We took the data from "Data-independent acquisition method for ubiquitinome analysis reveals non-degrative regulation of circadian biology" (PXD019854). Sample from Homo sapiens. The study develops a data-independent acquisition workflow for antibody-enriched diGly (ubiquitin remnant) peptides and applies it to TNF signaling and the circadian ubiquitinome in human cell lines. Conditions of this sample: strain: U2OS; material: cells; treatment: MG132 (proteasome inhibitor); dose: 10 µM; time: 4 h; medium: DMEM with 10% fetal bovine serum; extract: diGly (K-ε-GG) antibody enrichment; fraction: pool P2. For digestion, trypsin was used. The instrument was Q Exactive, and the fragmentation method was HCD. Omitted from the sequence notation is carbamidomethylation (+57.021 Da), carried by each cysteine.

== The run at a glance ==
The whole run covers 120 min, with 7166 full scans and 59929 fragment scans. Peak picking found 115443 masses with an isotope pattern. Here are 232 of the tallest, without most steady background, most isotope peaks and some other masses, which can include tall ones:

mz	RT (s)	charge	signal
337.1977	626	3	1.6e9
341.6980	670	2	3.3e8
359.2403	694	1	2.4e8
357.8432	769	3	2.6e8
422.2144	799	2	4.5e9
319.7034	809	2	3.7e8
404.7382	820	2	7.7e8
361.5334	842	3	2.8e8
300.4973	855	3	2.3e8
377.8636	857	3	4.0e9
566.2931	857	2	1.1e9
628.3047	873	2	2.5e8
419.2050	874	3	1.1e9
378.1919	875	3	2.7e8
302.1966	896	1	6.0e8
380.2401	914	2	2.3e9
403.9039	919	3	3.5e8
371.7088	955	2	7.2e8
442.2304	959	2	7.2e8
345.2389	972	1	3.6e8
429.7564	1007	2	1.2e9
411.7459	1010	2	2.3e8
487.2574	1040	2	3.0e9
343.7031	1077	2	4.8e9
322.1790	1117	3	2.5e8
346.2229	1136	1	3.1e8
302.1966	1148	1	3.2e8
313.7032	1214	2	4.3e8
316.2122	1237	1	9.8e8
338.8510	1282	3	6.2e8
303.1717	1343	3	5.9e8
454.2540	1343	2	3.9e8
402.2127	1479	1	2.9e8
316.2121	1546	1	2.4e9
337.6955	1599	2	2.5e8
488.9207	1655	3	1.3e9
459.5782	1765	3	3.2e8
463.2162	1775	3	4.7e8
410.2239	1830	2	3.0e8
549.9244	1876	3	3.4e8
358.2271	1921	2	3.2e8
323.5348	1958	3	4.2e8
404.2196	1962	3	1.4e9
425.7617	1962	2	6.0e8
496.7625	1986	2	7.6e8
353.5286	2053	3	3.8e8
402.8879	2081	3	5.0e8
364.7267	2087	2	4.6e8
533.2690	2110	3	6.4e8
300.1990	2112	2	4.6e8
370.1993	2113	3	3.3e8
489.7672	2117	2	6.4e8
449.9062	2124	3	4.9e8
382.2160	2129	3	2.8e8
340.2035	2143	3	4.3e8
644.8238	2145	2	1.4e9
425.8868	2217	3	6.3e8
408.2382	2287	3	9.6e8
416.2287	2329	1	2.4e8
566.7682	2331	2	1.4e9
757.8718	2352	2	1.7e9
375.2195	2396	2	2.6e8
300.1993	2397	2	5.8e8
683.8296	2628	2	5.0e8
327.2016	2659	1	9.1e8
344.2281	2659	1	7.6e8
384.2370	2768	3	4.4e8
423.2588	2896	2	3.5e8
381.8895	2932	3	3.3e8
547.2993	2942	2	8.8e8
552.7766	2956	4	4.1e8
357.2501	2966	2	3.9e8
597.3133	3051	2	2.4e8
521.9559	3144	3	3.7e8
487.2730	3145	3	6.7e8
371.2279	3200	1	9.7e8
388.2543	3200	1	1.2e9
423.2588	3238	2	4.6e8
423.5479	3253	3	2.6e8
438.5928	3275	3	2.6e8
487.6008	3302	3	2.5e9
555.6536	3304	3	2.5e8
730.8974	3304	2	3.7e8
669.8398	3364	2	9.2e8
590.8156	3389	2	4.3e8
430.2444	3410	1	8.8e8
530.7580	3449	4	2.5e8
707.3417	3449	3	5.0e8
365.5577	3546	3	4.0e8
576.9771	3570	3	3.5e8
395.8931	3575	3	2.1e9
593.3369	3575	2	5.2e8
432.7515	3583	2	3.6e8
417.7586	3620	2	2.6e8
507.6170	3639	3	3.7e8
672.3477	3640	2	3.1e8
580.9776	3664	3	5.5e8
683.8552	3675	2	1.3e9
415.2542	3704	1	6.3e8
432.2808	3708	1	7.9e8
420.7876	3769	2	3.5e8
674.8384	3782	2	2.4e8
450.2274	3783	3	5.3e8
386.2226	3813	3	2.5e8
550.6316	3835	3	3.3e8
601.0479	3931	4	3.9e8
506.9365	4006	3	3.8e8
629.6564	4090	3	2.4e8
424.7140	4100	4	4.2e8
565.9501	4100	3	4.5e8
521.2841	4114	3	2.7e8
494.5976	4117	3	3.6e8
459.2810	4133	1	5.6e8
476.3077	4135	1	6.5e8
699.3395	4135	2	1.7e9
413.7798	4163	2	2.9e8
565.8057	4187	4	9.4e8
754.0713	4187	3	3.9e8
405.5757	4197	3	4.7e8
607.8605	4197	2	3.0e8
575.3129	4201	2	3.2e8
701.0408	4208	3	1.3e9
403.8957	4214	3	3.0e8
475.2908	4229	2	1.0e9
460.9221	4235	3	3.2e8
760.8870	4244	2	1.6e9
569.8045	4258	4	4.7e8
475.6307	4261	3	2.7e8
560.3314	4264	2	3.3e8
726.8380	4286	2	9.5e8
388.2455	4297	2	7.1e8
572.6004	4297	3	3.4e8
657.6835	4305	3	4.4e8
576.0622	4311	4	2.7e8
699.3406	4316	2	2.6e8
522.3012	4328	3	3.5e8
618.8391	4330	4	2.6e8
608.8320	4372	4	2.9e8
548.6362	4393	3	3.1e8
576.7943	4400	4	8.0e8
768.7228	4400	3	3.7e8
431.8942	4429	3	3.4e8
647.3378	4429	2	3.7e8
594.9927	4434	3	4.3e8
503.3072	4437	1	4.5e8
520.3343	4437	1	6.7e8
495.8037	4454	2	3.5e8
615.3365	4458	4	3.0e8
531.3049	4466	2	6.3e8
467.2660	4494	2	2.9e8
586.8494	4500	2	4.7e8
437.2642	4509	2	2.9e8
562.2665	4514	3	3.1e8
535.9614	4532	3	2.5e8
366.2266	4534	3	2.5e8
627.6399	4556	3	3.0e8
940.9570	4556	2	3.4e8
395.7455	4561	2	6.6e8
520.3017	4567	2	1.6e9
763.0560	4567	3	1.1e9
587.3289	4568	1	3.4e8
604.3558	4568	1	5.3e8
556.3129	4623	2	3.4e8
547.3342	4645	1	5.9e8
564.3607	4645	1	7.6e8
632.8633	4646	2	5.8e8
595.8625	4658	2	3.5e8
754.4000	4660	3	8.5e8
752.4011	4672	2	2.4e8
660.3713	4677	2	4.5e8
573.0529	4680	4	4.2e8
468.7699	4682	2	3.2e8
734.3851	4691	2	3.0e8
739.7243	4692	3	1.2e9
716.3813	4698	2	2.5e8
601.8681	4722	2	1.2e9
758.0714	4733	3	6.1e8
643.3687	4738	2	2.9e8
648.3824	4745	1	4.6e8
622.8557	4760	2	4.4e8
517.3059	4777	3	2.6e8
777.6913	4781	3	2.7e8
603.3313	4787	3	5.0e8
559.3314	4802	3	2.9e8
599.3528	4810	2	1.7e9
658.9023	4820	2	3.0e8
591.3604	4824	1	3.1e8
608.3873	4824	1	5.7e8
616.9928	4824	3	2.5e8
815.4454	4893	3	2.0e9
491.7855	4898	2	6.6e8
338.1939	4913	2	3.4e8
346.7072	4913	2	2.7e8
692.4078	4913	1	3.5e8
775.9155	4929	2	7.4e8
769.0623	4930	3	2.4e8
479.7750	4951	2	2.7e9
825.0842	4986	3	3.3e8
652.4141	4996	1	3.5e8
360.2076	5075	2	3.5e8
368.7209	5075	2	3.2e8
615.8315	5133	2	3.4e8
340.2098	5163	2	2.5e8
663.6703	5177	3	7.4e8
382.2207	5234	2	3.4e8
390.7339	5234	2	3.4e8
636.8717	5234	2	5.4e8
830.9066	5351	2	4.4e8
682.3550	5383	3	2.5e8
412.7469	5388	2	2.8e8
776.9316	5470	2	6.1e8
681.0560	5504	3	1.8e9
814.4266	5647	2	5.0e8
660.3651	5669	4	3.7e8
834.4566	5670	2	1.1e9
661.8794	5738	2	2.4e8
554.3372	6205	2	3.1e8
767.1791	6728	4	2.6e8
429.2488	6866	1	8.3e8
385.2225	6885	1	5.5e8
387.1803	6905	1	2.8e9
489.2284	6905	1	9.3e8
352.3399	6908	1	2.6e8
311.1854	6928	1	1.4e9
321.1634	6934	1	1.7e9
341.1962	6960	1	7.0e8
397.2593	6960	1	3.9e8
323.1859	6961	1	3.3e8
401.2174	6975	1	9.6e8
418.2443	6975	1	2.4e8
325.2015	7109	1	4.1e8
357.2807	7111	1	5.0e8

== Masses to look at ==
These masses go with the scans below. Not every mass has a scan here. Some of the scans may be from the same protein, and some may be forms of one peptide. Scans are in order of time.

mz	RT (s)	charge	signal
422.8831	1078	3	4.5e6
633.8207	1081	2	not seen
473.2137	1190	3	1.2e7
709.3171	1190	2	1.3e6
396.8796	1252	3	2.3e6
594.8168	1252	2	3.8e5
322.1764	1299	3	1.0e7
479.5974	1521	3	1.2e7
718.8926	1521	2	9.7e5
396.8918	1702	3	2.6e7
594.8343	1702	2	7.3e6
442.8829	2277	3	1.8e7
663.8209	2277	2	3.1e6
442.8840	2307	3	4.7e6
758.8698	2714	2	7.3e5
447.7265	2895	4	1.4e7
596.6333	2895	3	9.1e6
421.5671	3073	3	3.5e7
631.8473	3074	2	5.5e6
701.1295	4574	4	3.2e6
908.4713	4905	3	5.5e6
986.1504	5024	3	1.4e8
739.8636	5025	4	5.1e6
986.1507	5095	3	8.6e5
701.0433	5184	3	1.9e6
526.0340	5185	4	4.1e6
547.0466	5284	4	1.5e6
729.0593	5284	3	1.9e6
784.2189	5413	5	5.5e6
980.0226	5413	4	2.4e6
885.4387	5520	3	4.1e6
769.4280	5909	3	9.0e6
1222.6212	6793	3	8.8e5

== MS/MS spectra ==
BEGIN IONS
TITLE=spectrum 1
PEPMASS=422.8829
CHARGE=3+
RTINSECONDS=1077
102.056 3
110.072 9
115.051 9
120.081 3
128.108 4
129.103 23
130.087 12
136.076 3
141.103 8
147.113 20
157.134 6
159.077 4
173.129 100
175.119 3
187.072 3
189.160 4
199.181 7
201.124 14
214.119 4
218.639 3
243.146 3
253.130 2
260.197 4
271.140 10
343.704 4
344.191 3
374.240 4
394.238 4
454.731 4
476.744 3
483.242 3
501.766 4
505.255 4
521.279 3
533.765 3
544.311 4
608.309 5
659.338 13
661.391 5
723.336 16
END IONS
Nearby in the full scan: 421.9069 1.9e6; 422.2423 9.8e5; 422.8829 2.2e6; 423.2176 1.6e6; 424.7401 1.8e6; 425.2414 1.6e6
Ion assignments: y1-H2O = 129.10; y1-NH3 = 130.09; y1 = 147.11; a2 = 173.13; b2 = 201.12; y2 = 260.20; internal-TK[GG] = 344.19; y3 = 374.24; y7²⁺ = 483.24; y8-CH4SO²⁺ = 501.77; y4 = 521.28; y8²⁺ = 533.77; b4 = 544.31; y5 = 608.31; b5 = 659.34; y6 = 723.34
What it could be:
  SLTK[GG]DSM[Oxidation]NIK (0.99)
From: Protein UXT (UXT, Q9UBK9)

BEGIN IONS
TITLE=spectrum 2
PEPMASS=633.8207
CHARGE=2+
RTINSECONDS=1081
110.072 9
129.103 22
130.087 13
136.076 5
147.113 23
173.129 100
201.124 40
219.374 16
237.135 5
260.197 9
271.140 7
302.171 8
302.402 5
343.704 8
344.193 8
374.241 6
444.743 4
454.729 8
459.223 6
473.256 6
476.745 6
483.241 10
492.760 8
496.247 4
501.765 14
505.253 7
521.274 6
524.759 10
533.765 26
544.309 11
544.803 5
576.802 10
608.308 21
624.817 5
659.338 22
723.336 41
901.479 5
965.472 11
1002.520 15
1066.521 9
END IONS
Same neutral mass as scan 1, in a different charge state and at about the same time. Recurring here: scan 1's y1, y2, y3, y4, y5, y6, y7²⁺ and y8²⁺.
Ion assignments: y1-H2O = 129.10; y1-NH3 = 130.09; y1 = 147.11; a2 = 173.13; b2 = 201.12; y2 = 260.20; b3 = 302.17; internal-TK[GG] = 344.19; y3 = 374.24; internal-TK[GG]D = 459.22; y7²⁺ = 483.24; y8-CH4SO²⁺ = 501.77; y4 = 521.27; y8-H2O²⁺ = 524.76; y8²⁺ = 533.77; b4 = 544.31; y5 = 608.31; prec-H2O²⁺ = 624.82; b5 = 659.34; y6 = 723.34; y7-CH4SO = 901.48; y7 = 965.47; y8-CH4SO = 1002.52; y8 = 1066.52
What it could be:
  SLTK[GG]DSM[Oxidation]NIK (0.99)
From: Protein UXT (UXT, Q9UBK9)

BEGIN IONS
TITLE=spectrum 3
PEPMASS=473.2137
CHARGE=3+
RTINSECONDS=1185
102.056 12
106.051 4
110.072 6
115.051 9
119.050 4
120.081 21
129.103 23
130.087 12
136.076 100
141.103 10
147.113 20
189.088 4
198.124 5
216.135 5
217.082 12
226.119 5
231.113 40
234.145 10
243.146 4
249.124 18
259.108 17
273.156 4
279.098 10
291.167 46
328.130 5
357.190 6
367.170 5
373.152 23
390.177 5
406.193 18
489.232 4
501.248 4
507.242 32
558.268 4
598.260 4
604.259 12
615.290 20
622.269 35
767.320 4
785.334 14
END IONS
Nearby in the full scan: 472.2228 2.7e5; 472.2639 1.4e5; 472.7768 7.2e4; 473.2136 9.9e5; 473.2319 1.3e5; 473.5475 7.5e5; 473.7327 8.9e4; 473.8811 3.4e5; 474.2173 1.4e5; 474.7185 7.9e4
Ion assignments: a1 = 102.06; F immonium = 120.08; y1-H2O = 129.10; y1-NH3 = 130.09; Y immonium = 136.08; y1 = 147.11; internal-DT-CO = 189.09; y2-H2O = 216.14; internal-DT = 217.08; y2 = 234.15; a2 = 249.12; b2-H2O = 259.11; y3-H2O = 273.16; internal-YD = 279.10; y3 = 291.17; internal-NK[GG] = 357.19; b3-H2O = 373.15; y4 = 406.19; y5-H2O = 489.23; y5 = 507.24; y6-H2O = 604.26; b4-H2O = 615.29; y6 = 622.27; y7-H2O = 767.32; y7 = 785.33
What it could be:
  EFNK[GG]YDTDGSK (0.99)
From: Actin-related protein 3 (ACTR3, P61158)

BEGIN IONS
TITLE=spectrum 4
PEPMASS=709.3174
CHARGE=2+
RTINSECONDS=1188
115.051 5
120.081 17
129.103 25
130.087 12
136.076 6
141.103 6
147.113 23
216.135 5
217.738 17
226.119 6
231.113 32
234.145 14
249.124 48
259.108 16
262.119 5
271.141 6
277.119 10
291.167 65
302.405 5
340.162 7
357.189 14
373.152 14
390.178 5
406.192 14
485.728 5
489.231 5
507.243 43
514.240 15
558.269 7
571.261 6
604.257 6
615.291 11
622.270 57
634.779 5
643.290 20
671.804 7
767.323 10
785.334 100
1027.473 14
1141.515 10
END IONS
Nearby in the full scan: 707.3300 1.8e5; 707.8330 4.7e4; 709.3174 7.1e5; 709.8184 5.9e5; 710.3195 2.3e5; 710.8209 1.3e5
The same neutral mass as scan 3, at another charge and at about the same time. The peaks in common include that scan's y1, y2, y3, y4, y5, y6 and y7.
Ion assignments: F immonium = 120.08; y1-H2O = 129.10; y1-NH3 = 130.09; Y immonium = 136.08; y1 = 147.11; y2-H2O = 216.14; y2 = 234.15; a2 = 249.12; b2-H2O = 259.11; internal-FN = 262.12; b2 = 277.12; y3 = 291.17; internal-NK[GG] = 357.19; b3-H2O = 373.15; y4 = 406.19; y5-H2O = 489.23; y5 = 507.24; y8²⁺ = 514.24; y9²⁺ = 571.26; y6-H2O = 604.26; b4-H2O = 615.29; y6 = 622.27; y7-H2O = 767.32; y7 = 785.33; y8 = 1027.47; y9 = 1141.52
What it could be:
  EFNK[GG]YDTDGSK (0.99)
From: Actin-related protein 3 (ACTR3, P61158)

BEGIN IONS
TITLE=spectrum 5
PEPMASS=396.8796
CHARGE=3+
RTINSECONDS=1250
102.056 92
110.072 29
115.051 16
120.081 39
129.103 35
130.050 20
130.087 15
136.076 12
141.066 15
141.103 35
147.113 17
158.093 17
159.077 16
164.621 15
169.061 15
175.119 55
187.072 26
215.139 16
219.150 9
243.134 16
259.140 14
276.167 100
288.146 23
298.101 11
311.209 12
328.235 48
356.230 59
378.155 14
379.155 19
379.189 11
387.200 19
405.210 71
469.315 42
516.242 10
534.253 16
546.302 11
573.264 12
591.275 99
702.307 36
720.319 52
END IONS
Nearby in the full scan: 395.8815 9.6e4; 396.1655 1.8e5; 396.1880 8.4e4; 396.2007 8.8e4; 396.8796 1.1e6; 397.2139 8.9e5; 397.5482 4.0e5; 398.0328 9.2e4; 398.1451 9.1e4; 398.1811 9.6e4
Ion assignments: E immonium = 102.06; y1-NH3 = 158.09; internal-EG-CO = 159.08; internal-EG-H2O = 169.06; y1 = 175.12; internal-EG = 187.07; internal-LE-CO = 215.14; internal-LE = 243.13; y2-NH3 = 259.14; y2 = 276.17; a2 = 328.24; b2 = 356.23; y3-H2O = 387.20; y3 = 405.21; b3 = 469.32; y4-H2O = 516.24; y4 = 534.25; y5-H2O = 573.26; y5 = 591.28; y6-H2O = 702.31; y6 = 720.32
What it could be:
  K[GG]LLEGEETR (0.99)
From: Alpha-internexin (INA, Q16352) (or a close relative)

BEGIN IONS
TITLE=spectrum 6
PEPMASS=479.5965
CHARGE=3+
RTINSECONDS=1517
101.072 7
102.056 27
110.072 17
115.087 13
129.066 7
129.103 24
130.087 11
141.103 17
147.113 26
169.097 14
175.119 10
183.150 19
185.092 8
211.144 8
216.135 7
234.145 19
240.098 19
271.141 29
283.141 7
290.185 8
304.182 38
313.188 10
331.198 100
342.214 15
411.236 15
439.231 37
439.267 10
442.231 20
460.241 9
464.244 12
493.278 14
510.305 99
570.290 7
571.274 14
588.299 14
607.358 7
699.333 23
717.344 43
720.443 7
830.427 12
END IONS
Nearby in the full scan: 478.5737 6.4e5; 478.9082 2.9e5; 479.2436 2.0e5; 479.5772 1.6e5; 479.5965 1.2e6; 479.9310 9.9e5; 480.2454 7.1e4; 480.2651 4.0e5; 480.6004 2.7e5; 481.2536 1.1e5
Ion assignments: Q immonium = 101.07; E immonium = 102.06; y1-H2O = 129.10; y1-NH3 = 130.09; internal-PA-CO = 141.10; y1 = 147.11; internal-PA = 169.10; internal-PI-CO = 183.15; internal-PS = 185.09; internal-PI = 211.14; y2-H2O = 216.14; y2 = 234.15; b5²⁺ = 304.18; y3-H2O = 313.19; y3 = 331.20; b2 = 342.21; internal-K[GG]PA = 411.24; b3 = 439.27; y4-H2O = 442.23; y4 = 460.24; y8²⁺ = 464.24; b4-NH3 = 493.28; b4 = 510.31; y5-H2O = 570.29; y5-NH3 = 571.27; y5 = 588.30; b5 = 607.36; y6-H2O = 699.33; y6 = 717.34; b6 = 720.44; y7 = 830.43
What it could be:
  VK[GG]PAPIEQEPSK (0.99)
From: Serine--tRNA ligase, cytoplasmic (SARS1, P49591)

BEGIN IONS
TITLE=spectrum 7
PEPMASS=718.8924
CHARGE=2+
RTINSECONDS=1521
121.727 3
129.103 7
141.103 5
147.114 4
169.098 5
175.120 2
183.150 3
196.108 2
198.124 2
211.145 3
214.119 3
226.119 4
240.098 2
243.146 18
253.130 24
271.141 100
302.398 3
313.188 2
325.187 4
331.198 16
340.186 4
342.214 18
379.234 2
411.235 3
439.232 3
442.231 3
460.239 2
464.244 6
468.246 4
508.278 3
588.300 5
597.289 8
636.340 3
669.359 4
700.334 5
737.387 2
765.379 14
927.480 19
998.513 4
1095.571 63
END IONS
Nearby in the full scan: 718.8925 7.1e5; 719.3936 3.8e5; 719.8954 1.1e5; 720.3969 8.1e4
Same neutral mass as scan 6, at another charge and at about the same time. Shared peaks include scan 6's b2, y1, y3, y4, y5 and y8²⁺.
Ion assignments: y1-H2O = 129.10; y1 = 147.11; y3-H2O = 313.19; b2-NH3 = 325.19; y3 = 331.20; internal-PIE = 340.19; b2 = 342.21; internal-PAPI = 379.23; internal-K[GG]PA = 411.24; y4-H2O = 442.23; y4 = 460.24; y8²⁺ = 464.24; internal-PIEQ = 468.25; internal-PAPIE = 508.28; y5 = 588.30; internal-PIEQE = 597.29; internal-PAPIEQ = 636.34; y11²⁺ = 669.36; y8 = 927.48; y9 = 998.51; y10 = 1095.57
What it could be:
  VK[GG]PAPIEQEPSK (0.99)
From: Serine--tRNA ligase, cytoplasmic (SARS1, P49591)

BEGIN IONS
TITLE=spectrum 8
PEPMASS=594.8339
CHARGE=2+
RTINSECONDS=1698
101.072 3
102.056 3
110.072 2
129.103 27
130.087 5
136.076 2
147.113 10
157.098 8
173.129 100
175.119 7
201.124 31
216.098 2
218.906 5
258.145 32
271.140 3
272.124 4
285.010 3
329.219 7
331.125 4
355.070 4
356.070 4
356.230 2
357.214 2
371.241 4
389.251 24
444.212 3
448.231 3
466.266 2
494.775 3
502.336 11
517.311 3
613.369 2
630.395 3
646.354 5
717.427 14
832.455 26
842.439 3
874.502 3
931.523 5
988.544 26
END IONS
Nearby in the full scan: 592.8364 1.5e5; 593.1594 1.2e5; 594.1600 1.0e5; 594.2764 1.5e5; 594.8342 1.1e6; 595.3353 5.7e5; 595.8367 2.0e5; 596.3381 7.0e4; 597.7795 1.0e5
Ion assignments: Q immonium = 101.07; y1-H2O = 129.10; y1-NH3 = 130.09; y1 = 147.11; internal-GV = 157.10; a2 = 173.13; b2 = 201.12; internal-SQ = 216.10; b3 = 258.15; internal-GVD = 272.12; a4 = 329.22; internal-DSQ = 331.13; internal-IK[GG] = 356.23; b4 = 357.21; y2-H2O = 371.24; y2 = 389.25; internal-DSQI = 444.21; y7²⁺ = 466.27; y8²⁺ = 494.78; y3 = 502.34; y4-NH3 = 613.37; y4 = 630.40; y5 = 717.43; y6 = 832.46; y7 = 931.52; y8 = 988.54
What it could be:
  SLGVDSQIK[GG]K (0.99)
From: Phospholipase A-2-activating protein (PLAA, Q9Y263)

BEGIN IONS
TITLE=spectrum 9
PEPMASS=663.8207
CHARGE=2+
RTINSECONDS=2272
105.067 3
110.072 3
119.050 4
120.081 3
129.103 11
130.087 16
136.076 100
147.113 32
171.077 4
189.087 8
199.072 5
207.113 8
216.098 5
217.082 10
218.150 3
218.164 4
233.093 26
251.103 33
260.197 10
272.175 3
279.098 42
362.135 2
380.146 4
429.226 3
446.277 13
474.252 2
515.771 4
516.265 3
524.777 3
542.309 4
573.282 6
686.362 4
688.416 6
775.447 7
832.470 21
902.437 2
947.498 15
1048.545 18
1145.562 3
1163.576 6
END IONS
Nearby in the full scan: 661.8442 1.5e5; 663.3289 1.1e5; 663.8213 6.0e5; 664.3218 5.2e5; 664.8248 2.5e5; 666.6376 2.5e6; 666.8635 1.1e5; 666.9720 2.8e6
Ion assignments: y1-H2O = 129.10; y1-NH3 = 130.09; Y immonium = 136.08; y1 = 147.11; internal-DT-CO = 189.09; internal-DT-H2O = 199.07; internal-DT = 217.08; a2 = 251.10; y2 = 260.20; b2 = 279.10; b3-H2O = 362.14; b3 = 380.15; internal-K[GG]W = 429.23; y3 = 446.28; y7²⁺ = 474.25; y8-H2O²⁺ = 515.77; y8-NH3²⁺ = 516.27; y8²⁺ = 524.78; internal-K[GG]WI = 542.31; y9-H2O²⁺ = 573.28; y4 = 688.42; y5 = 775.45; y6 = 832.47; y7 = 947.50; y8 = 1048.55; y9-H2O = 1145.56; y9 = 1163.58
What it could be:
  YDTDGSK[GG]WIK (0.99)
From: Actin-related protein 3 (ACTR3, P61158)

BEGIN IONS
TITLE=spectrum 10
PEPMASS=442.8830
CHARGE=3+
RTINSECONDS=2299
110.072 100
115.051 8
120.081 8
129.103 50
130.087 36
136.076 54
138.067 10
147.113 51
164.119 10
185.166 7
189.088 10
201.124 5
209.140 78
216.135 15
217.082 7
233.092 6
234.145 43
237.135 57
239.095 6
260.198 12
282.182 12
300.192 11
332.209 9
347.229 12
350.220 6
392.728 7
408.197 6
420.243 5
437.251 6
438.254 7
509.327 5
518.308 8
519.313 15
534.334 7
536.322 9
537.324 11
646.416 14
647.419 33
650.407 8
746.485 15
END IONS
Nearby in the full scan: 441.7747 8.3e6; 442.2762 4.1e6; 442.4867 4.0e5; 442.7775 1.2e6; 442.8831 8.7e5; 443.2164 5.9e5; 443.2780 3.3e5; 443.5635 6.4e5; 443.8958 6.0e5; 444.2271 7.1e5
Ion assignments: y1-H2O = 129.10; y1-NH3 = 130.09; Y immonium = 136.08; y1 = 147.11; y2 = 260.20
What it could be:
  YDTDGSK[GG]WIK (0.60)
From: Actin-related protein 3 (ACTR3, P61158), if the peptide is right
Another precursor seems to contribute: HVLSVLSK (2+), giving y2 = 234.15; b2 = 237.14; y3 = 347.23; b3 = 350.22; b4 = 437.25; b5 = 536.32; y6 = 646.42

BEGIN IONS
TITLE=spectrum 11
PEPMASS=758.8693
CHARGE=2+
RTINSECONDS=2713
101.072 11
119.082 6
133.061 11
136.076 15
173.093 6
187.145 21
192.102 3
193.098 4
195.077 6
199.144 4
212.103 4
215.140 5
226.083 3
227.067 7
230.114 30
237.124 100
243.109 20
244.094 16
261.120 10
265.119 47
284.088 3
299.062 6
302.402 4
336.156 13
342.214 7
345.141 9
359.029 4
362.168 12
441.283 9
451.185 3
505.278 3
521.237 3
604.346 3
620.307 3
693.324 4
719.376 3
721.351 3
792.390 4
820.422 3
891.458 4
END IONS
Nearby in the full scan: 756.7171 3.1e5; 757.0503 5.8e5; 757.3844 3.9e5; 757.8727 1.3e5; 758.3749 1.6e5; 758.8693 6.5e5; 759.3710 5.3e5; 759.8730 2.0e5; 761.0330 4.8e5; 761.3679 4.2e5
Ion assignments: Q immonium = 101.07; y1 = 133.06; Y immonium = 136.08; internal-AT = 173.09; internal-VV = 199.14; internal-TQ-H2O = 212.10; internal-TQ = 230.11; a2 = 237.12; y2-H2O = 243.11; y2-NH3 = 244.09; y2 = 261.12; b2 = 265.12; b3 = 336.16; internal-K[GG]V = 342.21; y3-NH3 = 345.14; y3 = 362.17; internal-K[GG]VV = 441.28; internal-YATD = 451.19; internal-YK[GG]V = 505.28; internal-DYK[GG] = 521.24; internal-YK[GG]VV = 604.35; internal-DYK[GG]V = 620.31
What it could be:
  TYATDYK[GG]VVTQN (0.75)
From: Neutral amino acid transporter A (SLC1A4, P43007), if the peptide is right

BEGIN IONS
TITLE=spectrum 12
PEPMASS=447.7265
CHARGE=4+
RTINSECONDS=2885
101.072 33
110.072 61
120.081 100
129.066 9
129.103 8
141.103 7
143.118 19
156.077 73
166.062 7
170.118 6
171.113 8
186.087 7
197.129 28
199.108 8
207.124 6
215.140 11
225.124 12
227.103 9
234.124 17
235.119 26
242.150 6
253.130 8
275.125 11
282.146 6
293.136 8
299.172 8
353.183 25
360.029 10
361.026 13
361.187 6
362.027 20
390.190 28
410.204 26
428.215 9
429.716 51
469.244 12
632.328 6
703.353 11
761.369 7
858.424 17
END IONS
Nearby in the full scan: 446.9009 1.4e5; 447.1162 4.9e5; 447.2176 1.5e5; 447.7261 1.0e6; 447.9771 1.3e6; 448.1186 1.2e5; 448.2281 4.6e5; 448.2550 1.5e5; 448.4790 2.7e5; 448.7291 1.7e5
Ion assignments: Q immonium = 101.07; H immonium = 110.07; F immonium = 120.08; internal-GL-CO = 143.12; y1 = 156.08; internal-GL = 171.11; internal-QG = 186.09; internal-PE-CO = 199.11; internal-PH-CO = 207.12; a2 = 215.14; b2-H2O = 225.12; internal-PE = 227.10; internal-PH = 235.12; internal-LQ = 242.15; y2-H2O = 275.13; y2 = 293.14; internal-LQG = 299.17; b3-H2O = 353.18; y3 = 390.19; b4-H2O = 410.20; b4 = 428.22; y6²⁺ = 429.72; internal-PEK[GG] = 469.24; y4 = 632.33; internal-PEK[GG]PH = 703.35; y5 = 761.37; y6 = 858.42
What it could be:
  ELQGLQNFPEK[GG]PHH (0.99)
From: Protein UXT (UXT, Q9UBK9)

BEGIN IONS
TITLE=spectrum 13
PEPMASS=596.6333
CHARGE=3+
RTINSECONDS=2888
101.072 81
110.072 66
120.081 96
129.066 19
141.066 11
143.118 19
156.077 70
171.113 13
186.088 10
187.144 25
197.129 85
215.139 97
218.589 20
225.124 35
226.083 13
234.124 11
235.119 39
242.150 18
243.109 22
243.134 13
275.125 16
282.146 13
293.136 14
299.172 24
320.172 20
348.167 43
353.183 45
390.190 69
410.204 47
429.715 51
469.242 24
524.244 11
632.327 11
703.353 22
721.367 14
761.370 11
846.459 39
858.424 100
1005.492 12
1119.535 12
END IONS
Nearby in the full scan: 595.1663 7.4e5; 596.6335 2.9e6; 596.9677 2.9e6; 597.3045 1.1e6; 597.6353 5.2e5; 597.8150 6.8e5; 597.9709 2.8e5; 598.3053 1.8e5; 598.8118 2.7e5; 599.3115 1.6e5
Same neutral mass as scan 12, at another charge and at about the same time. The peaks in common include that scan's y1, y2, y3, y4, y5, y6 and y6²⁺.
Ion assignments: Q immonium = 101.07; H immonium = 110.07; F immonium = 120.08; internal-GL-CO = 143.12; y1 = 156.08; internal-GL = 171.11; internal-QG = 186.09; a2 = 215.14; b2-H2O = 225.12; internal-PH = 235.12; internal-LQ = 242.15; internal-QN = 243.11; b2 = 243.13; y2-H2O = 275.13; y2 = 293.14; internal-LQG = 299.17; b3-H2O = 353.18; y3 = 390.19; b4-H2O = 410.20; y6²⁺ = 429.72; internal-PEK[GG] = 469.24; y4 = 632.33; internal-PEK[GG]PH = 703.35; y5 = 761.37; y6 = 858.42; y7 = 1005.49; y8 = 1119.54
What it could be:
  ELQGLQNFPEK[GG]PHH (0.99)
From: Protein UXT (UXT, Q9UBK9)

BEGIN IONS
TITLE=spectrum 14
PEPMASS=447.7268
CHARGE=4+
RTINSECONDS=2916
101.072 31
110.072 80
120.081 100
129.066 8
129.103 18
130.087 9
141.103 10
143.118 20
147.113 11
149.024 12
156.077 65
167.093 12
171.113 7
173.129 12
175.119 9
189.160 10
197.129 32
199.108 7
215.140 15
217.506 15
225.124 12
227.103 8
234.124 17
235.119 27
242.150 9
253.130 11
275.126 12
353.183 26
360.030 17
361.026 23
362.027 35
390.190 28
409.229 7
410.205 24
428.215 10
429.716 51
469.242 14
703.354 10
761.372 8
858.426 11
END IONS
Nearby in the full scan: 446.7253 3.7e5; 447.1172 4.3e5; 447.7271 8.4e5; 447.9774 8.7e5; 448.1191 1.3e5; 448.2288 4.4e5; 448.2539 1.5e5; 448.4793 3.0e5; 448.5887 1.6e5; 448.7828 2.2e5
Same neutral mass as scan 13, at another charge and at about the same time. Shared peaks include that scan's y1, y3, y5, y6 and y6²⁺.
Ion assignments: Q immonium = 101.07; H immonium = 110.07; F immonium = 120.08; internal-GL-CO = 143.12; y1 = 156.08; internal-GL = 171.11; internal-PE-CO = 199.11; a2 = 215.14; b2-H2O = 225.12; internal-PE = 227.10; internal-PH = 235.12; internal-LQ = 242.15; y2-H2O = 275.13; b3-H2O = 353.18; y3 = 390.19; b4-H2O = 410.21; b4 = 428.22; y6²⁺ = 429.72; internal-PEK[GG] = 469.24; internal-PEK[GG]PH = 703.35; y5 = 761.37; y6 = 858.43
What it could be:
  ELQGLQNFPEK[GG]PHH (0.90)
From: Protein UXT (UXT, Q9UBK9)

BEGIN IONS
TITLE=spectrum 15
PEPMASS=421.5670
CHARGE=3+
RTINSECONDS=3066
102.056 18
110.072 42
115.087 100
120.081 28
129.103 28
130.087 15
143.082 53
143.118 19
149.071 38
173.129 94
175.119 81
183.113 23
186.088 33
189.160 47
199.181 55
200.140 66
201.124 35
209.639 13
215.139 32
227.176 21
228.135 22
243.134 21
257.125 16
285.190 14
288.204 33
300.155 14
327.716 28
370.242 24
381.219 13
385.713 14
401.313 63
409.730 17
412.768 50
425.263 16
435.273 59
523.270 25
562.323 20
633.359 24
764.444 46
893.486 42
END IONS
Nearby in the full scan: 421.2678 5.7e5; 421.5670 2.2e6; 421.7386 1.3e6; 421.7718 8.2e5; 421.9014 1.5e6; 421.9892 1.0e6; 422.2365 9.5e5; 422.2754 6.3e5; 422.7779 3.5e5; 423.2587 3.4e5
Ion assignments: E immonium = 102.06; a2 = 115.09; F immonium = 120.08; b2 = 143.08; y1 = 175.12; b3 = 257.13; y2 = 288.20; y3 = 435.27; y5 = 764.44; y6 = 893.49
What it could be:
  AANLESK[GG]FLR (0.99)
From: Nucleosome assembly protein 1-like 2 (NAP1L2, Q9ULW6)

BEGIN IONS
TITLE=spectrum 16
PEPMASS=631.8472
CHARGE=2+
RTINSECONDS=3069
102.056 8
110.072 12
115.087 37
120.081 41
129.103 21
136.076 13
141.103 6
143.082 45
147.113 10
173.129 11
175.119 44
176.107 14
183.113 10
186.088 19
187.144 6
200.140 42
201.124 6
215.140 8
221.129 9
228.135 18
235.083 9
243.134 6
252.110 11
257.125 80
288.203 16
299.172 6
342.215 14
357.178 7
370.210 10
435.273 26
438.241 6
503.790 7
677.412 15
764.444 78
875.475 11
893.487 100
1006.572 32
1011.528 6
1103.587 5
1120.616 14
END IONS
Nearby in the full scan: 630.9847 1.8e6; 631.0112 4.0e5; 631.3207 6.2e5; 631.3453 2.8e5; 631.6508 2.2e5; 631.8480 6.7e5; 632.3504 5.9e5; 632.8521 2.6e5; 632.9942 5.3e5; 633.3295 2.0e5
Same neutral mass as scan 15, in a different charge state and at about the same time. The peaks in common include scan 15's b2, b3, y1, y2, y3, y5 and y6.
Ion assignments: E immonium = 102.06; a2 = 115.09; F immonium = 120.08; b2 = 143.08; y1 = 175.12; internal-AN = 186.09; internal-NL-CO = 200.14; internal-LE-CO = 215.14; internal-NL = 228.14; internal-LE = 243.13; b3 = 257.13; y2 = 288.20; internal-ANL = 299.17; a4 = 342.22; internal-NLE = 357.18; b4 = 370.21; y3 = 435.27; y6-H2O²⁺ = 438.24; y7²⁺ = 503.79; y4 = 677.41; y5 = 764.44; y6-H2O = 875.48; y6 = 893.49; y7 = 1006.57; y8-NH3 = 1103.59; y8 = 1120.62
What it could be:
  AANLESK[GG]FLR (0.99)
From: Nucleosome assembly protein 1-like 2 (NAP1L2, Q9ULW6)

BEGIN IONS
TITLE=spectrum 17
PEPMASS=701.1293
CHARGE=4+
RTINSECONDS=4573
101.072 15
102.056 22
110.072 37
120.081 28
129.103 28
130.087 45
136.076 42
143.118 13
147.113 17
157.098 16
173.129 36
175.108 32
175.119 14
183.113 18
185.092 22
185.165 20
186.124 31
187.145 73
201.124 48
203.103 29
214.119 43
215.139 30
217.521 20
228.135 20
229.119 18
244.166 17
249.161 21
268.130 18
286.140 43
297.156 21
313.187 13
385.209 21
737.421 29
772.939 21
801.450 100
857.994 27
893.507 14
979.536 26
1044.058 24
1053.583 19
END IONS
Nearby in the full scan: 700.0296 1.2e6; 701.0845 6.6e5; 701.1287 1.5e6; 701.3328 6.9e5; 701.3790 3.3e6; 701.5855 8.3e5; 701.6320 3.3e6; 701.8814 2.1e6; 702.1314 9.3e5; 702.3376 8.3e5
Ion assignments: Q immonium = 101.07; E immonium = 102.06; H immonium = 110.07; y1-H2O = 129.10; y1-NH3 = 130.09; y1 = 147.11; internal-TV-CO = 173.13; a2 = 175.11; internal-TV-H2O = 183.11; b2-H2O = 185.09; internal-VN-CO = 186.12; internal-TV = 201.12; b2 = 203.10; internal-VN = 214.12; internal-LN = 228.14; internal-VE = 229.12; b3-H2O = 286.14; internal-VVN = 313.19; b4-H2O = 385.21; y12²⁺ = 737.42; y13²⁺ = 772.94; y14²⁺ = 801.45; y15²⁺ = 857.99; y16²⁺ = 893.51; y18²⁺ = 979.54; y19²⁺ = 1044.06; y8 = 1053.58
What it could be:
  TTTVVNVEGDALGAGILHHLNQK[GG]ATK (0.90)
From: Neutral amino acid transporter A (SLC1A4, P43007)

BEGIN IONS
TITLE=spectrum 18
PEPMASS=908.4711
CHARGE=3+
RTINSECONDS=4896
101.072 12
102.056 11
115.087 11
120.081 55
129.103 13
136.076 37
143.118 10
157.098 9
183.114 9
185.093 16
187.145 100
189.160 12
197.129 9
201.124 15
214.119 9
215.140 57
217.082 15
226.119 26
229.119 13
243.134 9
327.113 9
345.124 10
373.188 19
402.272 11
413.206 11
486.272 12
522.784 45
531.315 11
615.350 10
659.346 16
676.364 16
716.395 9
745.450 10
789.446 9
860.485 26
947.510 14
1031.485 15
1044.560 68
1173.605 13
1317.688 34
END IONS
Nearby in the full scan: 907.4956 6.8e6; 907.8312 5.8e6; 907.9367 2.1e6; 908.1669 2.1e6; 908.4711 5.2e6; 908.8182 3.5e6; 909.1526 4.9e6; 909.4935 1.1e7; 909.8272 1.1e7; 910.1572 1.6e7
Ion assignments: Q immonium = 101.07; E immonium = 102.06; F immonium = 120.08; Y immonium = 136.08; a2 = 143.12; internal-PSC-H2O = 327.11; internal-PSC = 345.12; internal-PQF = 373.19; internal-PQFI = 486.27; y11²⁺ = 659.35; y5 = 676.36; y6 = 789.45; y7 = 860.49; b10 = 1031.49; y11 = 1317.69
What it could be:
  LGYAGNTEPQFIIPSCIAIKESAK[GG] with an M+2 precursor (0.40)
  LGYAGNTEPQFIIPSCIAIK[GG]ESAK with an M+2 precursor (0.20)
From: Actin-related protein 3 (ACTR3, P61158), if the peptide is right

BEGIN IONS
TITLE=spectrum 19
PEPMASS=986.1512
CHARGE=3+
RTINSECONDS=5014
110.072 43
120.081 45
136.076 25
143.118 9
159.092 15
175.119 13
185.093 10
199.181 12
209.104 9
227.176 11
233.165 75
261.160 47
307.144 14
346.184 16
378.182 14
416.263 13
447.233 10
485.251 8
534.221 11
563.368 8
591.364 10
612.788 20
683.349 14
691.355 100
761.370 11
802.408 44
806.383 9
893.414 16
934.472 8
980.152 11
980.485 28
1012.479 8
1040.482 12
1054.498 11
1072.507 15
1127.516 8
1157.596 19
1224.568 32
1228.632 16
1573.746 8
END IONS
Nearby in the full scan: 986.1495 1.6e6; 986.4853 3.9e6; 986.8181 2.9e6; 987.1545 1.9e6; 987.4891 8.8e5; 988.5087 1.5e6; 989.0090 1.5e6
Ion assignments: F immonium = 120.08; y1 = 175.12; internal-PS = 185.09; internal-II-CO = 199.18; internal-II = 227.18; a2 = 233.17; b2 = 261.16; y4 = 346.18; y5 = 447.23; internal-PSFSD = 534.22; y12²⁺ = 612.79; y7 = 691.36; y8 = 806.38; y9 = 893.41; prec-H2O³⁺ = 980.15; prec-H2O³⁺ 13C = 980.49; y10 = 1040.48; y11 = 1127.52; y12 = 1224.57
What it could be:
  FIIDNTK[GG]GQM[Oxidation]LGLGNPSFSDPFTGGGR (0.90)
From: Phospholipase A-2-activating protein (PLAA, Q9Y263)

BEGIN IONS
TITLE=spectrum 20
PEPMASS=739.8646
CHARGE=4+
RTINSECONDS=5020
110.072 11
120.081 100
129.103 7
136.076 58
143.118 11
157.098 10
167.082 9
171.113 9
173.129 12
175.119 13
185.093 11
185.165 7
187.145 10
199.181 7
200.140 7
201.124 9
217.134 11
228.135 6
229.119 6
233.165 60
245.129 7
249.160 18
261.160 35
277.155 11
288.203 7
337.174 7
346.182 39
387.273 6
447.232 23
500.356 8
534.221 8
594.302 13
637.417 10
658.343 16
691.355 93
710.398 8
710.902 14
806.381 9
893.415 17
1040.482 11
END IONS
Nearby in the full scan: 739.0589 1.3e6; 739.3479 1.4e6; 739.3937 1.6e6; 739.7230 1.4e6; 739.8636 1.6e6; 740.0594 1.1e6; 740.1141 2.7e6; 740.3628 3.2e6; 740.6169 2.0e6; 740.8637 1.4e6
Same neutral mass as scan 19, at another charge and at about the same time. The peaks in common include scan 19's b2, y1, y4, y5, y7, y8, y9 and y10.
Ion assignments: F immonium = 120.08; internal-LG-CO = 143.12; internal-PS-CO = 157.10; internal-PS-H2O = 167.08; internal-LG = 171.11; y1 = 175.12; internal-PS = 185.09; internal-ID-CO = 201.12; internal-PF-CO = 217.13; internal-GLG = 228.14; internal-ID = 229.12; a2 = 233.17; internal-PF = 245.13; b2 = 261.16; y7-H2O²⁺ = 337.17; y4 = 346.18; y5 = 447.23; internal-PSFSD = 534.22; y6 = 594.30; y7 = 691.36; y8 = 806.38; y9 = 893.42; y10 = 1040.48
What it could be:
  FIIDNTK[GG]GQM[Oxidation]LGLGNPSFSDPFTGGGR (0.90)
From: Phospholipase A-2-activating protein (PLAA, Q9Y263)

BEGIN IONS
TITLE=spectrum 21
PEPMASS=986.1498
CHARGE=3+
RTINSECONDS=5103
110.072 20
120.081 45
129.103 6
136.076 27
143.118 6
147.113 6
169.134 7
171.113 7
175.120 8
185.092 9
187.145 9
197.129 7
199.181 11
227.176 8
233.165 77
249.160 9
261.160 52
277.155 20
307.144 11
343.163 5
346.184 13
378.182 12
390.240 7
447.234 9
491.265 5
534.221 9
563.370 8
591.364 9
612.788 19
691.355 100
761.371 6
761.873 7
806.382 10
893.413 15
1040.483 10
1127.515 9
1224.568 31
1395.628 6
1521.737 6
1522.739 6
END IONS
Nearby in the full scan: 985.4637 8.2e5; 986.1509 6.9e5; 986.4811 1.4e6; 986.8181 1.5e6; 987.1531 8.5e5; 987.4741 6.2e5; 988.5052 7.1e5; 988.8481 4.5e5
The same neutral mass as scan 20, in a different charge state. Recurring here: that scan's b2, y1, y4, y5, y7, y8, y9 and y10.
Ion assignments: F immonium = 120.08; internal-LG-CO = 143.12; internal-LG = 171.11; y1 = 175.12; internal-PS = 185.09; internal-II-CO = 199.18; internal-II = 227.18; a2 = 233.17; b2 = 261.16; internal-IDN = 343.16; y4 = 346.18; y5 = 447.23; internal-PSFSD = 534.22; y12²⁺ = 612.79; y7 = 691.36; y8 = 806.38; y9 = 893.41; y10 = 1040.48; y11 = 1127.52; y12 = 1224.57; y14 = 1395.63
What it could be:
  FIIDNTK[GG]GQM[Oxidation]LGLGNPSFSDPFTGGGR (0.90)
From: Phospholipase A-2-activating protein (PLAA, Q9Y263)

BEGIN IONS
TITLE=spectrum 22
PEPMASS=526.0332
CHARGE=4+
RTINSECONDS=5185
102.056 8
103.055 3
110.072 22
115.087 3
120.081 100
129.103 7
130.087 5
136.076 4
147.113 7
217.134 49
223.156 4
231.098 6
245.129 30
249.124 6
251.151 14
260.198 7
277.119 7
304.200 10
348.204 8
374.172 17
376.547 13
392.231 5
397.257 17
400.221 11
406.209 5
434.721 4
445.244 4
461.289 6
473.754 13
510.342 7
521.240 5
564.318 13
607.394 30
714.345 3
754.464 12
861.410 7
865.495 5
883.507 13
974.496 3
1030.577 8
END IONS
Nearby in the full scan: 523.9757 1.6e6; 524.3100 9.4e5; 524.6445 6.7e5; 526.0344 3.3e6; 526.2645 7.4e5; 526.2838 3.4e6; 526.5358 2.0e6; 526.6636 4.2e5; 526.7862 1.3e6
Ion assignments: E immonium = 102.06; H immonium = 110.07; F immonium = 120.08; y1-H2O = 129.10; y1-NH3 = 130.09; y1 = 147.11; a2 = 217.13; internal-LH-CO = 223.16; internal-TE = 231.10; b2 = 245.13; internal-FE-CO = 249.12; internal-LH = 251.15; y2 = 260.20; internal-FE = 277.12; y5²⁺ = 304.20; internal-PLH = 348.20; internal-PFE = 374.17; y9³⁺ = 376.55; y3 = 397.26; internal-PLHL = 461.29; y4 = 510.34; internal-PFEF = 521.24; y9²⁺ = 564.32; y5 = 607.39; internal-PSGK[GG]TE = 714.35; y6 = 754.46; b7 = 861.41; y7-H2O = 865.50; y7 = 883.51; b8 = 974.50; y8 = 1030.58
What it could be:
  FPSGK[GG]TEIPFEFPLHLK (0.99)
From: Vacuolar protein sorting-associated protein 26C (VPS26C, O14972)

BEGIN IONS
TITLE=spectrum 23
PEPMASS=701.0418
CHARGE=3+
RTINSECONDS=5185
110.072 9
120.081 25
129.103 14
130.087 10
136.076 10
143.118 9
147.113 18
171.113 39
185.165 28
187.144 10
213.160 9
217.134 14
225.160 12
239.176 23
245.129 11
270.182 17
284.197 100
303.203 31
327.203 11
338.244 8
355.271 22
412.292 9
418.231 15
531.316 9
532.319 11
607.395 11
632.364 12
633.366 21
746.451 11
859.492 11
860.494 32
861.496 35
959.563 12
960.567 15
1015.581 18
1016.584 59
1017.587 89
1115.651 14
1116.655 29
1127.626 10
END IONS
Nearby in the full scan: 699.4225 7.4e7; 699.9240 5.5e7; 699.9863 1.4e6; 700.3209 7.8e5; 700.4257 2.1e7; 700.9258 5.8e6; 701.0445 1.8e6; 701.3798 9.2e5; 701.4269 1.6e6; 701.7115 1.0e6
The same neutral mass as scan 22, in a different charge state and at about the same time. Recurring here: scan 22's b2, y1 and y5.
Ion assignments: H immonium = 110.07; F immonium = 120.08; y1-H2O = 129.10; y1-NH3 = 130.09; y1 = 147.11; a2 = 217.13; b2 = 245.13; y5 = 607.40; y9 = 1127.63
What it could be:
  FPSGK[GG]TEIPFEFPLHLK (0.90)
From: Vacuolar protein sorting-associated protein 26C (VPS26C, O14972)

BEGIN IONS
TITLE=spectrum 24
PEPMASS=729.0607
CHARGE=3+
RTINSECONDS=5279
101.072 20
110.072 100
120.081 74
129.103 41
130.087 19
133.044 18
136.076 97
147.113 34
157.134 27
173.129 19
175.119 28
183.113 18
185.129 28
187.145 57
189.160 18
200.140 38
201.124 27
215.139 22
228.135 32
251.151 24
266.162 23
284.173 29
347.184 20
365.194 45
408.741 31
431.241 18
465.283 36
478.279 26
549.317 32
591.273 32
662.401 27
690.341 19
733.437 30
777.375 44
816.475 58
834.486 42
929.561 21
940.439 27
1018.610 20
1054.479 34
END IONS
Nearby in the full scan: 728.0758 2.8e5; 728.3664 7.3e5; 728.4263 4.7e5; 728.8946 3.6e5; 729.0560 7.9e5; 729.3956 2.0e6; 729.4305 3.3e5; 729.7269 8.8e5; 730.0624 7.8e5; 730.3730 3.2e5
Ion assignments: H immonium = 110.07; F immonium = 120.08; y1-H2O = 129.10; y1-NH3 = 130.09; C(cam) immonium = 133.04; Y immonium = 136.08; y1 = 147.11; internal-IA-CO = 157.13; internal-IA = 185.13; internal-TL-CO = 187.15; a2 = 200.14; internal-TL = 215.14; b2 = 228.14; internal-IH = 251.15; y2-H2O = 266.16; y2 = 284.17; b3-H2O = 347.18; b3 = 365.19; b8-H2O²⁺ = 408.74; y3 = 431.24; b9-H2O²⁺ = 465.28; b4 = 478.28; b5 = 549.32; y4 = 591.27; b6 = 662.40; y5 = 690.34; b7 = 733.44; y6 = 777.38; b8-H2O = 816.48; b8 = 834.49; b9-H2O = 929.56; y7 = 940.44; b10 = 1018.61; y8 = 1054.48
What it could be:
  NIHIALATLALNYSVCFHK (0.99)
From: Phospholipase A-2-activating protein (PLAA, Q9Y263)

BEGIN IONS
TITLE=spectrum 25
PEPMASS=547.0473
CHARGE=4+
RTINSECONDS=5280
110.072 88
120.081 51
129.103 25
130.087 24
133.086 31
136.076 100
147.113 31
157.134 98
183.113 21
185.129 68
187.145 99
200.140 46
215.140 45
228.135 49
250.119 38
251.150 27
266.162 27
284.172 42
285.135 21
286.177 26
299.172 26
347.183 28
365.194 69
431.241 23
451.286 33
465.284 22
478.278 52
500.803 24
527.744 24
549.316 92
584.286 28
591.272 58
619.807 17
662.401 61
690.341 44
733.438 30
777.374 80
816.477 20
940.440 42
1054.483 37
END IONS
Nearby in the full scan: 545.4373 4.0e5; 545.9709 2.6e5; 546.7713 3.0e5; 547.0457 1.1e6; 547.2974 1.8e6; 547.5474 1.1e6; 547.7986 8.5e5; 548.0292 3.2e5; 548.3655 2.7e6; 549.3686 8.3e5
The same neutral mass as scan 24, at another charge and at about the same time. Shared peaks include scan 24's y1, y2, y3, y4, y5, y6, y7 and y8.
Ion assignments: H immonium = 110.07; F immonium = 120.08; y1-H2O = 129.10; y1-NH3 = 130.09; Y immonium = 136.08; y1 = 147.11; internal-IA-CO = 157.13; internal-IA = 185.13; internal-TL-CO = 187.15; a2 = 200.14; internal-TL = 215.14; b2 = 228.14; internal-IH = 251.15; y2-H2O = 266.16; y2 = 284.17; internal-FH = 285.14; internal-LAT = 286.18; internal-ALN = 299.17; b3-H2O = 347.18; b3 = 365.19; y3 = 431.24; b9-H2O²⁺ = 465.28; b4 = 478.28; b10-H2O²⁺ = 500.80; y8²⁺ = 527.74; b5 = 549.32; y9²⁺ = 584.29; y4 = 591.27; y10²⁺ = 619.81; b6 = 662.40; y5 = 690.34; b7 = 733.44; y6 = 777.37; b8-H2O = 816.48; y7 = 940.44; y8 = 1054.48
What it could be:
  NIHIALATLALNYSVCFHK (0.99)
From: Phospholipase A-2-activating protein (PLAA, Q9Y263)

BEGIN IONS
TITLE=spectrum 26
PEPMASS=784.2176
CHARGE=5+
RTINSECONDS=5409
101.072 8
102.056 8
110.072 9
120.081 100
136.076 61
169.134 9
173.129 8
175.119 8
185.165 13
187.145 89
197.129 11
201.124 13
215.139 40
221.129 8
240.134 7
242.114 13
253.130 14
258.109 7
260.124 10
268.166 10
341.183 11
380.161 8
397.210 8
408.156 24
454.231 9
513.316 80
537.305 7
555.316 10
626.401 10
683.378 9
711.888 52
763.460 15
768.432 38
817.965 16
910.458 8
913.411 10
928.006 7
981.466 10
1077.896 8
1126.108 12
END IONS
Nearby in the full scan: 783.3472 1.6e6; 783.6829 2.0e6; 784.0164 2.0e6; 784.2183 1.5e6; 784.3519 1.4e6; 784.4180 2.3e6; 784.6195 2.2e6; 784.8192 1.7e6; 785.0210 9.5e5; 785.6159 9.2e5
Ion assignments: E immonium = 102.06; H immonium = 110.07; Y immonium = 136.08; internal-TV-CO = 173.13; y1 = 175.12; a2 = 187.15; b2-H2O = 197.13; internal-TV = 201.12; b2 = 215.14; internal-TGT-H2O = 242.11; internal-AEG = 258.11; internal-TGT = 260.12; internal-PVA = 268.17; internal-PVAE = 397.21; internal-PVAEG = 454.23; y5 = 513.32; b6-H2O = 555.32; y6 = 626.40; y11²⁺ = 683.38; y12²⁺ = 711.89; y7 = 763.46; y13²⁺ = 768.43; y14²⁺ = 817.97; y16²⁺ = 928.01; y30³⁺ = 1077.90; y20²⁺ = 1126.11
What it could be:
  TLTGTVIDSGDGVTHVIPVAEGYVIGSCIK[GG]HIPIAGR (0.90)
From: Actin-related protein 3 (ACTR3, P61158)

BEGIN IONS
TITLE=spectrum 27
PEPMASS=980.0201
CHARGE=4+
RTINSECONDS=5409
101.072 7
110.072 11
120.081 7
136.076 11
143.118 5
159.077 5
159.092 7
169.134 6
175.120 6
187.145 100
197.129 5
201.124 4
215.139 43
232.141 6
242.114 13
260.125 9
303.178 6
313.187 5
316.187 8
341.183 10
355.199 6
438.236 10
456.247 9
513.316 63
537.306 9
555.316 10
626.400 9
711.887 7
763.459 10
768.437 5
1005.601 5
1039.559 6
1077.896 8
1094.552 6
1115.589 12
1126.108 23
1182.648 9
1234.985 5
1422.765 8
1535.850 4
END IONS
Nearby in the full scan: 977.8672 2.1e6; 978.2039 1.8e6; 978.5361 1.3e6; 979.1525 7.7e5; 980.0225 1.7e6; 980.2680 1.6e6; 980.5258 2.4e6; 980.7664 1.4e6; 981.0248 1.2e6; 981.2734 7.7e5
The same neutral mass as scan 26, at another charge and at about the same time. The peaks in common include that scan's y1, y5, y6, y7, y12²⁺, y13²⁺, y20²⁺ and y30³⁺.
Ion assignments: H immonium = 110.07; Y immonium = 136.08; internal-TG = 159.08; y1 = 175.12; a2 = 187.15; b2-H2O = 197.13; internal-TV = 201.12; b2 = 215.14; y2 = 232.14; internal-TGT-H2O = 242.11; internal-TGT = 260.13; y3 = 303.18; b3 = 316.19; b4-H2O = 355.20; b5-H2O = 456.25; y5 = 513.32; b6-H2O = 555.32; y6 = 626.40; y12²⁺ = 711.89; y7 = 763.46; y13²⁺ = 768.44; y8 = 1005.60; y29³⁺ = 1039.56; y30³⁺ = 1077.90; y31³⁺ = 1115.59; y20²⁺ = 1126.11; y21²⁺ = 1182.65; y35³⁺ = 1234.99; y12 = 1422.77; y13 = 1535.85
What it could be:
  TLTGTVIDSGDGVTHVIPVAEGYVIGSCIK[GG]HIPIAGR (0.90)
From: Actin-related protein 3 (ACTR3, P61158)

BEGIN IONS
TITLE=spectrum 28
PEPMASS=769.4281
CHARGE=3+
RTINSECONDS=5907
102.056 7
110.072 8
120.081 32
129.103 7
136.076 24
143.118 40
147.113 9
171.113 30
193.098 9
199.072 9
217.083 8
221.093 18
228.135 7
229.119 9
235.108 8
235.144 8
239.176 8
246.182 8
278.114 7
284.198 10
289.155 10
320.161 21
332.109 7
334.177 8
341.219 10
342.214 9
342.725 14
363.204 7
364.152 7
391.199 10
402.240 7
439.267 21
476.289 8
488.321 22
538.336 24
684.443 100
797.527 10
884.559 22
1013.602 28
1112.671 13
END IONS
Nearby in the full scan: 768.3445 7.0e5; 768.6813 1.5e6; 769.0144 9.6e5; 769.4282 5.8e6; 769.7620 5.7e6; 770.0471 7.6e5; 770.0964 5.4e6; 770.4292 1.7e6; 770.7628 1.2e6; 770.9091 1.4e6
Ion assignments: E immonium = 102.06; F immonium = 120.08; y1-H2O = 129.10; Y immonium = 136.08; a2 = 143.12; y1 = 147.11; b2 = 171.11; internal-GY-CO = 193.10; internal-DT-H2O = 199.07; internal-DT = 217.08; internal-GY = 221.09; internal-LD = 229.12; y2 = 246.18; b3 = 284.20; internal-GYV = 320.16; internal-DTD = 332.11; internal-IGY = 334.18; b4 = 341.22; internal-VK[GG] = 342.21; y5²⁺ = 342.73; internal-TDF = 364.15; internal-PVK[GG] = 439.27; y3 = 488.32; internal-PVK[GG]V = 538.34; y5 = 684.44; y6 = 797.53; y7 = 884.56; y8 = 1013.60; y9 = 1112.67
What it could be:
  GLIGYVLDTDFVESLPVK[GG]VK (0.99)
From: Nucleosome assembly protein 1-like 2 (NAP1L2, Q9ULW6)

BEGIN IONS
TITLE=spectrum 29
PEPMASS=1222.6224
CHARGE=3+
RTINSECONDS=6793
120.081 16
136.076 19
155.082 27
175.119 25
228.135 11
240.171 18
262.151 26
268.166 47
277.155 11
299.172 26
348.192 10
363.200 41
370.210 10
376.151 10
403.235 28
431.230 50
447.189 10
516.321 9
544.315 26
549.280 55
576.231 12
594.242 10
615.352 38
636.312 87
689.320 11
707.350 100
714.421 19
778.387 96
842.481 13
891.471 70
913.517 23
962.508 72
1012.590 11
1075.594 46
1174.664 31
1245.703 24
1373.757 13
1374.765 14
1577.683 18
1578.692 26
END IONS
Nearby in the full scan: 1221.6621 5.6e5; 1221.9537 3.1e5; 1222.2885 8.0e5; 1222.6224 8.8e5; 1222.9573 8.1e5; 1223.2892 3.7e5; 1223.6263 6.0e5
Ion assignments: F immonium = 120.08; Y immonium = 136.08; internal-PG = 155.08; y1 = 175.12; internal-VQ = 228.14; y2 = 262.15; internal-PGL = 268.17; internal-LY = 277.16; internal-AVQ = 299.17; internal-YIA = 348.19; y3 = 363.20; internal-AVQA = 370.21; b3-H2O = 376.15; internal-PGLY = 431.23; b4-H2O = 447.19; internal-PGLYI = 544.32; y4 = 549.28; b5-H2O = 576.23; b5 = 594.24; internal-PGLYIA = 615.35; y5 = 636.31; b6-H2O = 689.32; y6 = 707.35; y7 = 778.39; y8 = 891.47; y9 = 962.51; y10 = 1075.59; y11 = 1174.66; y12 = 1245.70; y13 = 1373.76; y13 13C = 1374.77; b13 = 1577.68; b13 13C = 1578.69
What it could be:
  EYTAEIM[Oxidation]FESFNVPGLYIAVQAVLALAASWTSR with an M+2 precursor (0.85)
From: Actin-related protein 3 (ACTR3, P61158)

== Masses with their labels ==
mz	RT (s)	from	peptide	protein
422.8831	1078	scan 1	SLTK[GG]DSM[Oxidation]NIK	UXT
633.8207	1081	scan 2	SLTK[GG]DSM[Oxidation]NIK	UXT
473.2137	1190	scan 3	EFNK[GG]YDTDGSK	ACTR3
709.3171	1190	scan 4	EFNK[GG]YDTDGSK	ACTR3
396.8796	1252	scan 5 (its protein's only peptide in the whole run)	K[GG]LLEGEETR	INA (or a close relative) (rests on one peptide)
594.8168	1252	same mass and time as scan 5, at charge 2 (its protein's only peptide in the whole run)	K[GG]LLEGEETR	INA (or a close relative) (rests on one peptide)
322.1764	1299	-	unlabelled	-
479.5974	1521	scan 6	VK[GG]PAPIEQEPSK	SARS1
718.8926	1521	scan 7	VK[GG]PAPIEQEPSK	SARS1
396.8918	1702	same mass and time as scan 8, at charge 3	SLGVDSQIK[GG]K	PLAA
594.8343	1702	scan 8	SLGVDSQIK[GG]K	PLAA
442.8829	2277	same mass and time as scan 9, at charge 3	YDTDGSK[GG]WIK	ACTR3
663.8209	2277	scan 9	YDTDGSK[GG]WIK	ACTR3
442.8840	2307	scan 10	YDTDGSK[GG]WIK (uncertain)	ACTR3, if the peptide is right
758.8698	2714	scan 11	TYATDYK[GG]VVTQN (uncertain)	SLC1A4, if the peptide is right
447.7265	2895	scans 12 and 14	ELQGLQNFPEK[GG]PHH	UXT
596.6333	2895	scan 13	ELQGLQNFPEK[GG]PHH	UXT
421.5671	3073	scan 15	AANLESK[GG]FLR	NAP1L2
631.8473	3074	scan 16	AANLESK[GG]FLR	NAP1L2
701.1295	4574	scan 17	TTTVVNVEGDALGAGILHHLNQK[GG]ATK	SLC1A4
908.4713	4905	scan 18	LGYAGNTEPQFIIPSCIAIKESAK[GG] with an M+2 precursor (only a guess)	ACTR3, if the peptide is right
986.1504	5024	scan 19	FIIDNTK[GG]GQM[Oxidation]LGLGNPSFSDPFTGGGR	PLAA
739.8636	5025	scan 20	FIIDNTK[GG]GQM[Oxidation]LGLGNPSFSDPFTGGGR	PLAA
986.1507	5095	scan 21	FIIDNTK[GG]GQM[Oxidation]LGLGNPSFSDPFTGGGR	PLAA
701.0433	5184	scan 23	FPSGK[GG]TEIPFEFPLHLK	VPS26C
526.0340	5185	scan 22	FPSGK[GG]TEIPFEFPLHLK	VPS26C
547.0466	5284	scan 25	NIHIALATLALNYSVCFHK	PLAA
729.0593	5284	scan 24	NIHIALATLALNYSVCFHK	PLAA
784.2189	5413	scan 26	TLTGTVIDSGDGVTHVIPVAEGYVIGSCIK[GG]HIPIAGR	ACTR3
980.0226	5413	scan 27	TLTGTVIDSGDGVTHVIPVAEGYVIGSCIK[GG]HIPIAGR	ACTR3
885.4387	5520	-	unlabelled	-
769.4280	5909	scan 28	GLIGYVLDTDFVESLPVK[GG]VK	NAP1L2
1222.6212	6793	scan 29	EYTAEIM[Oxidation]FESFNVPGLYIAVQAVLALAASWTSR with an M+2 precursor	ACTR3

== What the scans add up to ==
- Scans 1, 2, 12, 13 and 14: 2 peptides of Protein UXT (UXT, Q9UBK9). These scans cover residues 123-132 and 144-157 of its 157 residues.
- Scans 3, 4, 9, 26, 27 and 29: 4 peptides of Actin-related protein 3 (ACTR3, P61158). These scans cover residues 124-156, 162-198 and 241-254 of its 418 residues. Scans 10 and 18 may belong here too.
- Scans 8, 19, 20, 21, 24 and 25: 3 peptides of Phospholipase A-2-activating protein (PLAA, Q9Y263). These scans cover residues 450-476, 697-715 and 765-774 of its 795 residues.
- Scans 15, 16 and 28: 2 peptides of Nucleosome assembly protein 1-like 2 (NAP1L2, Q9ULW6). These scans cover residues 90-109 and 122-131 of its 460 residues.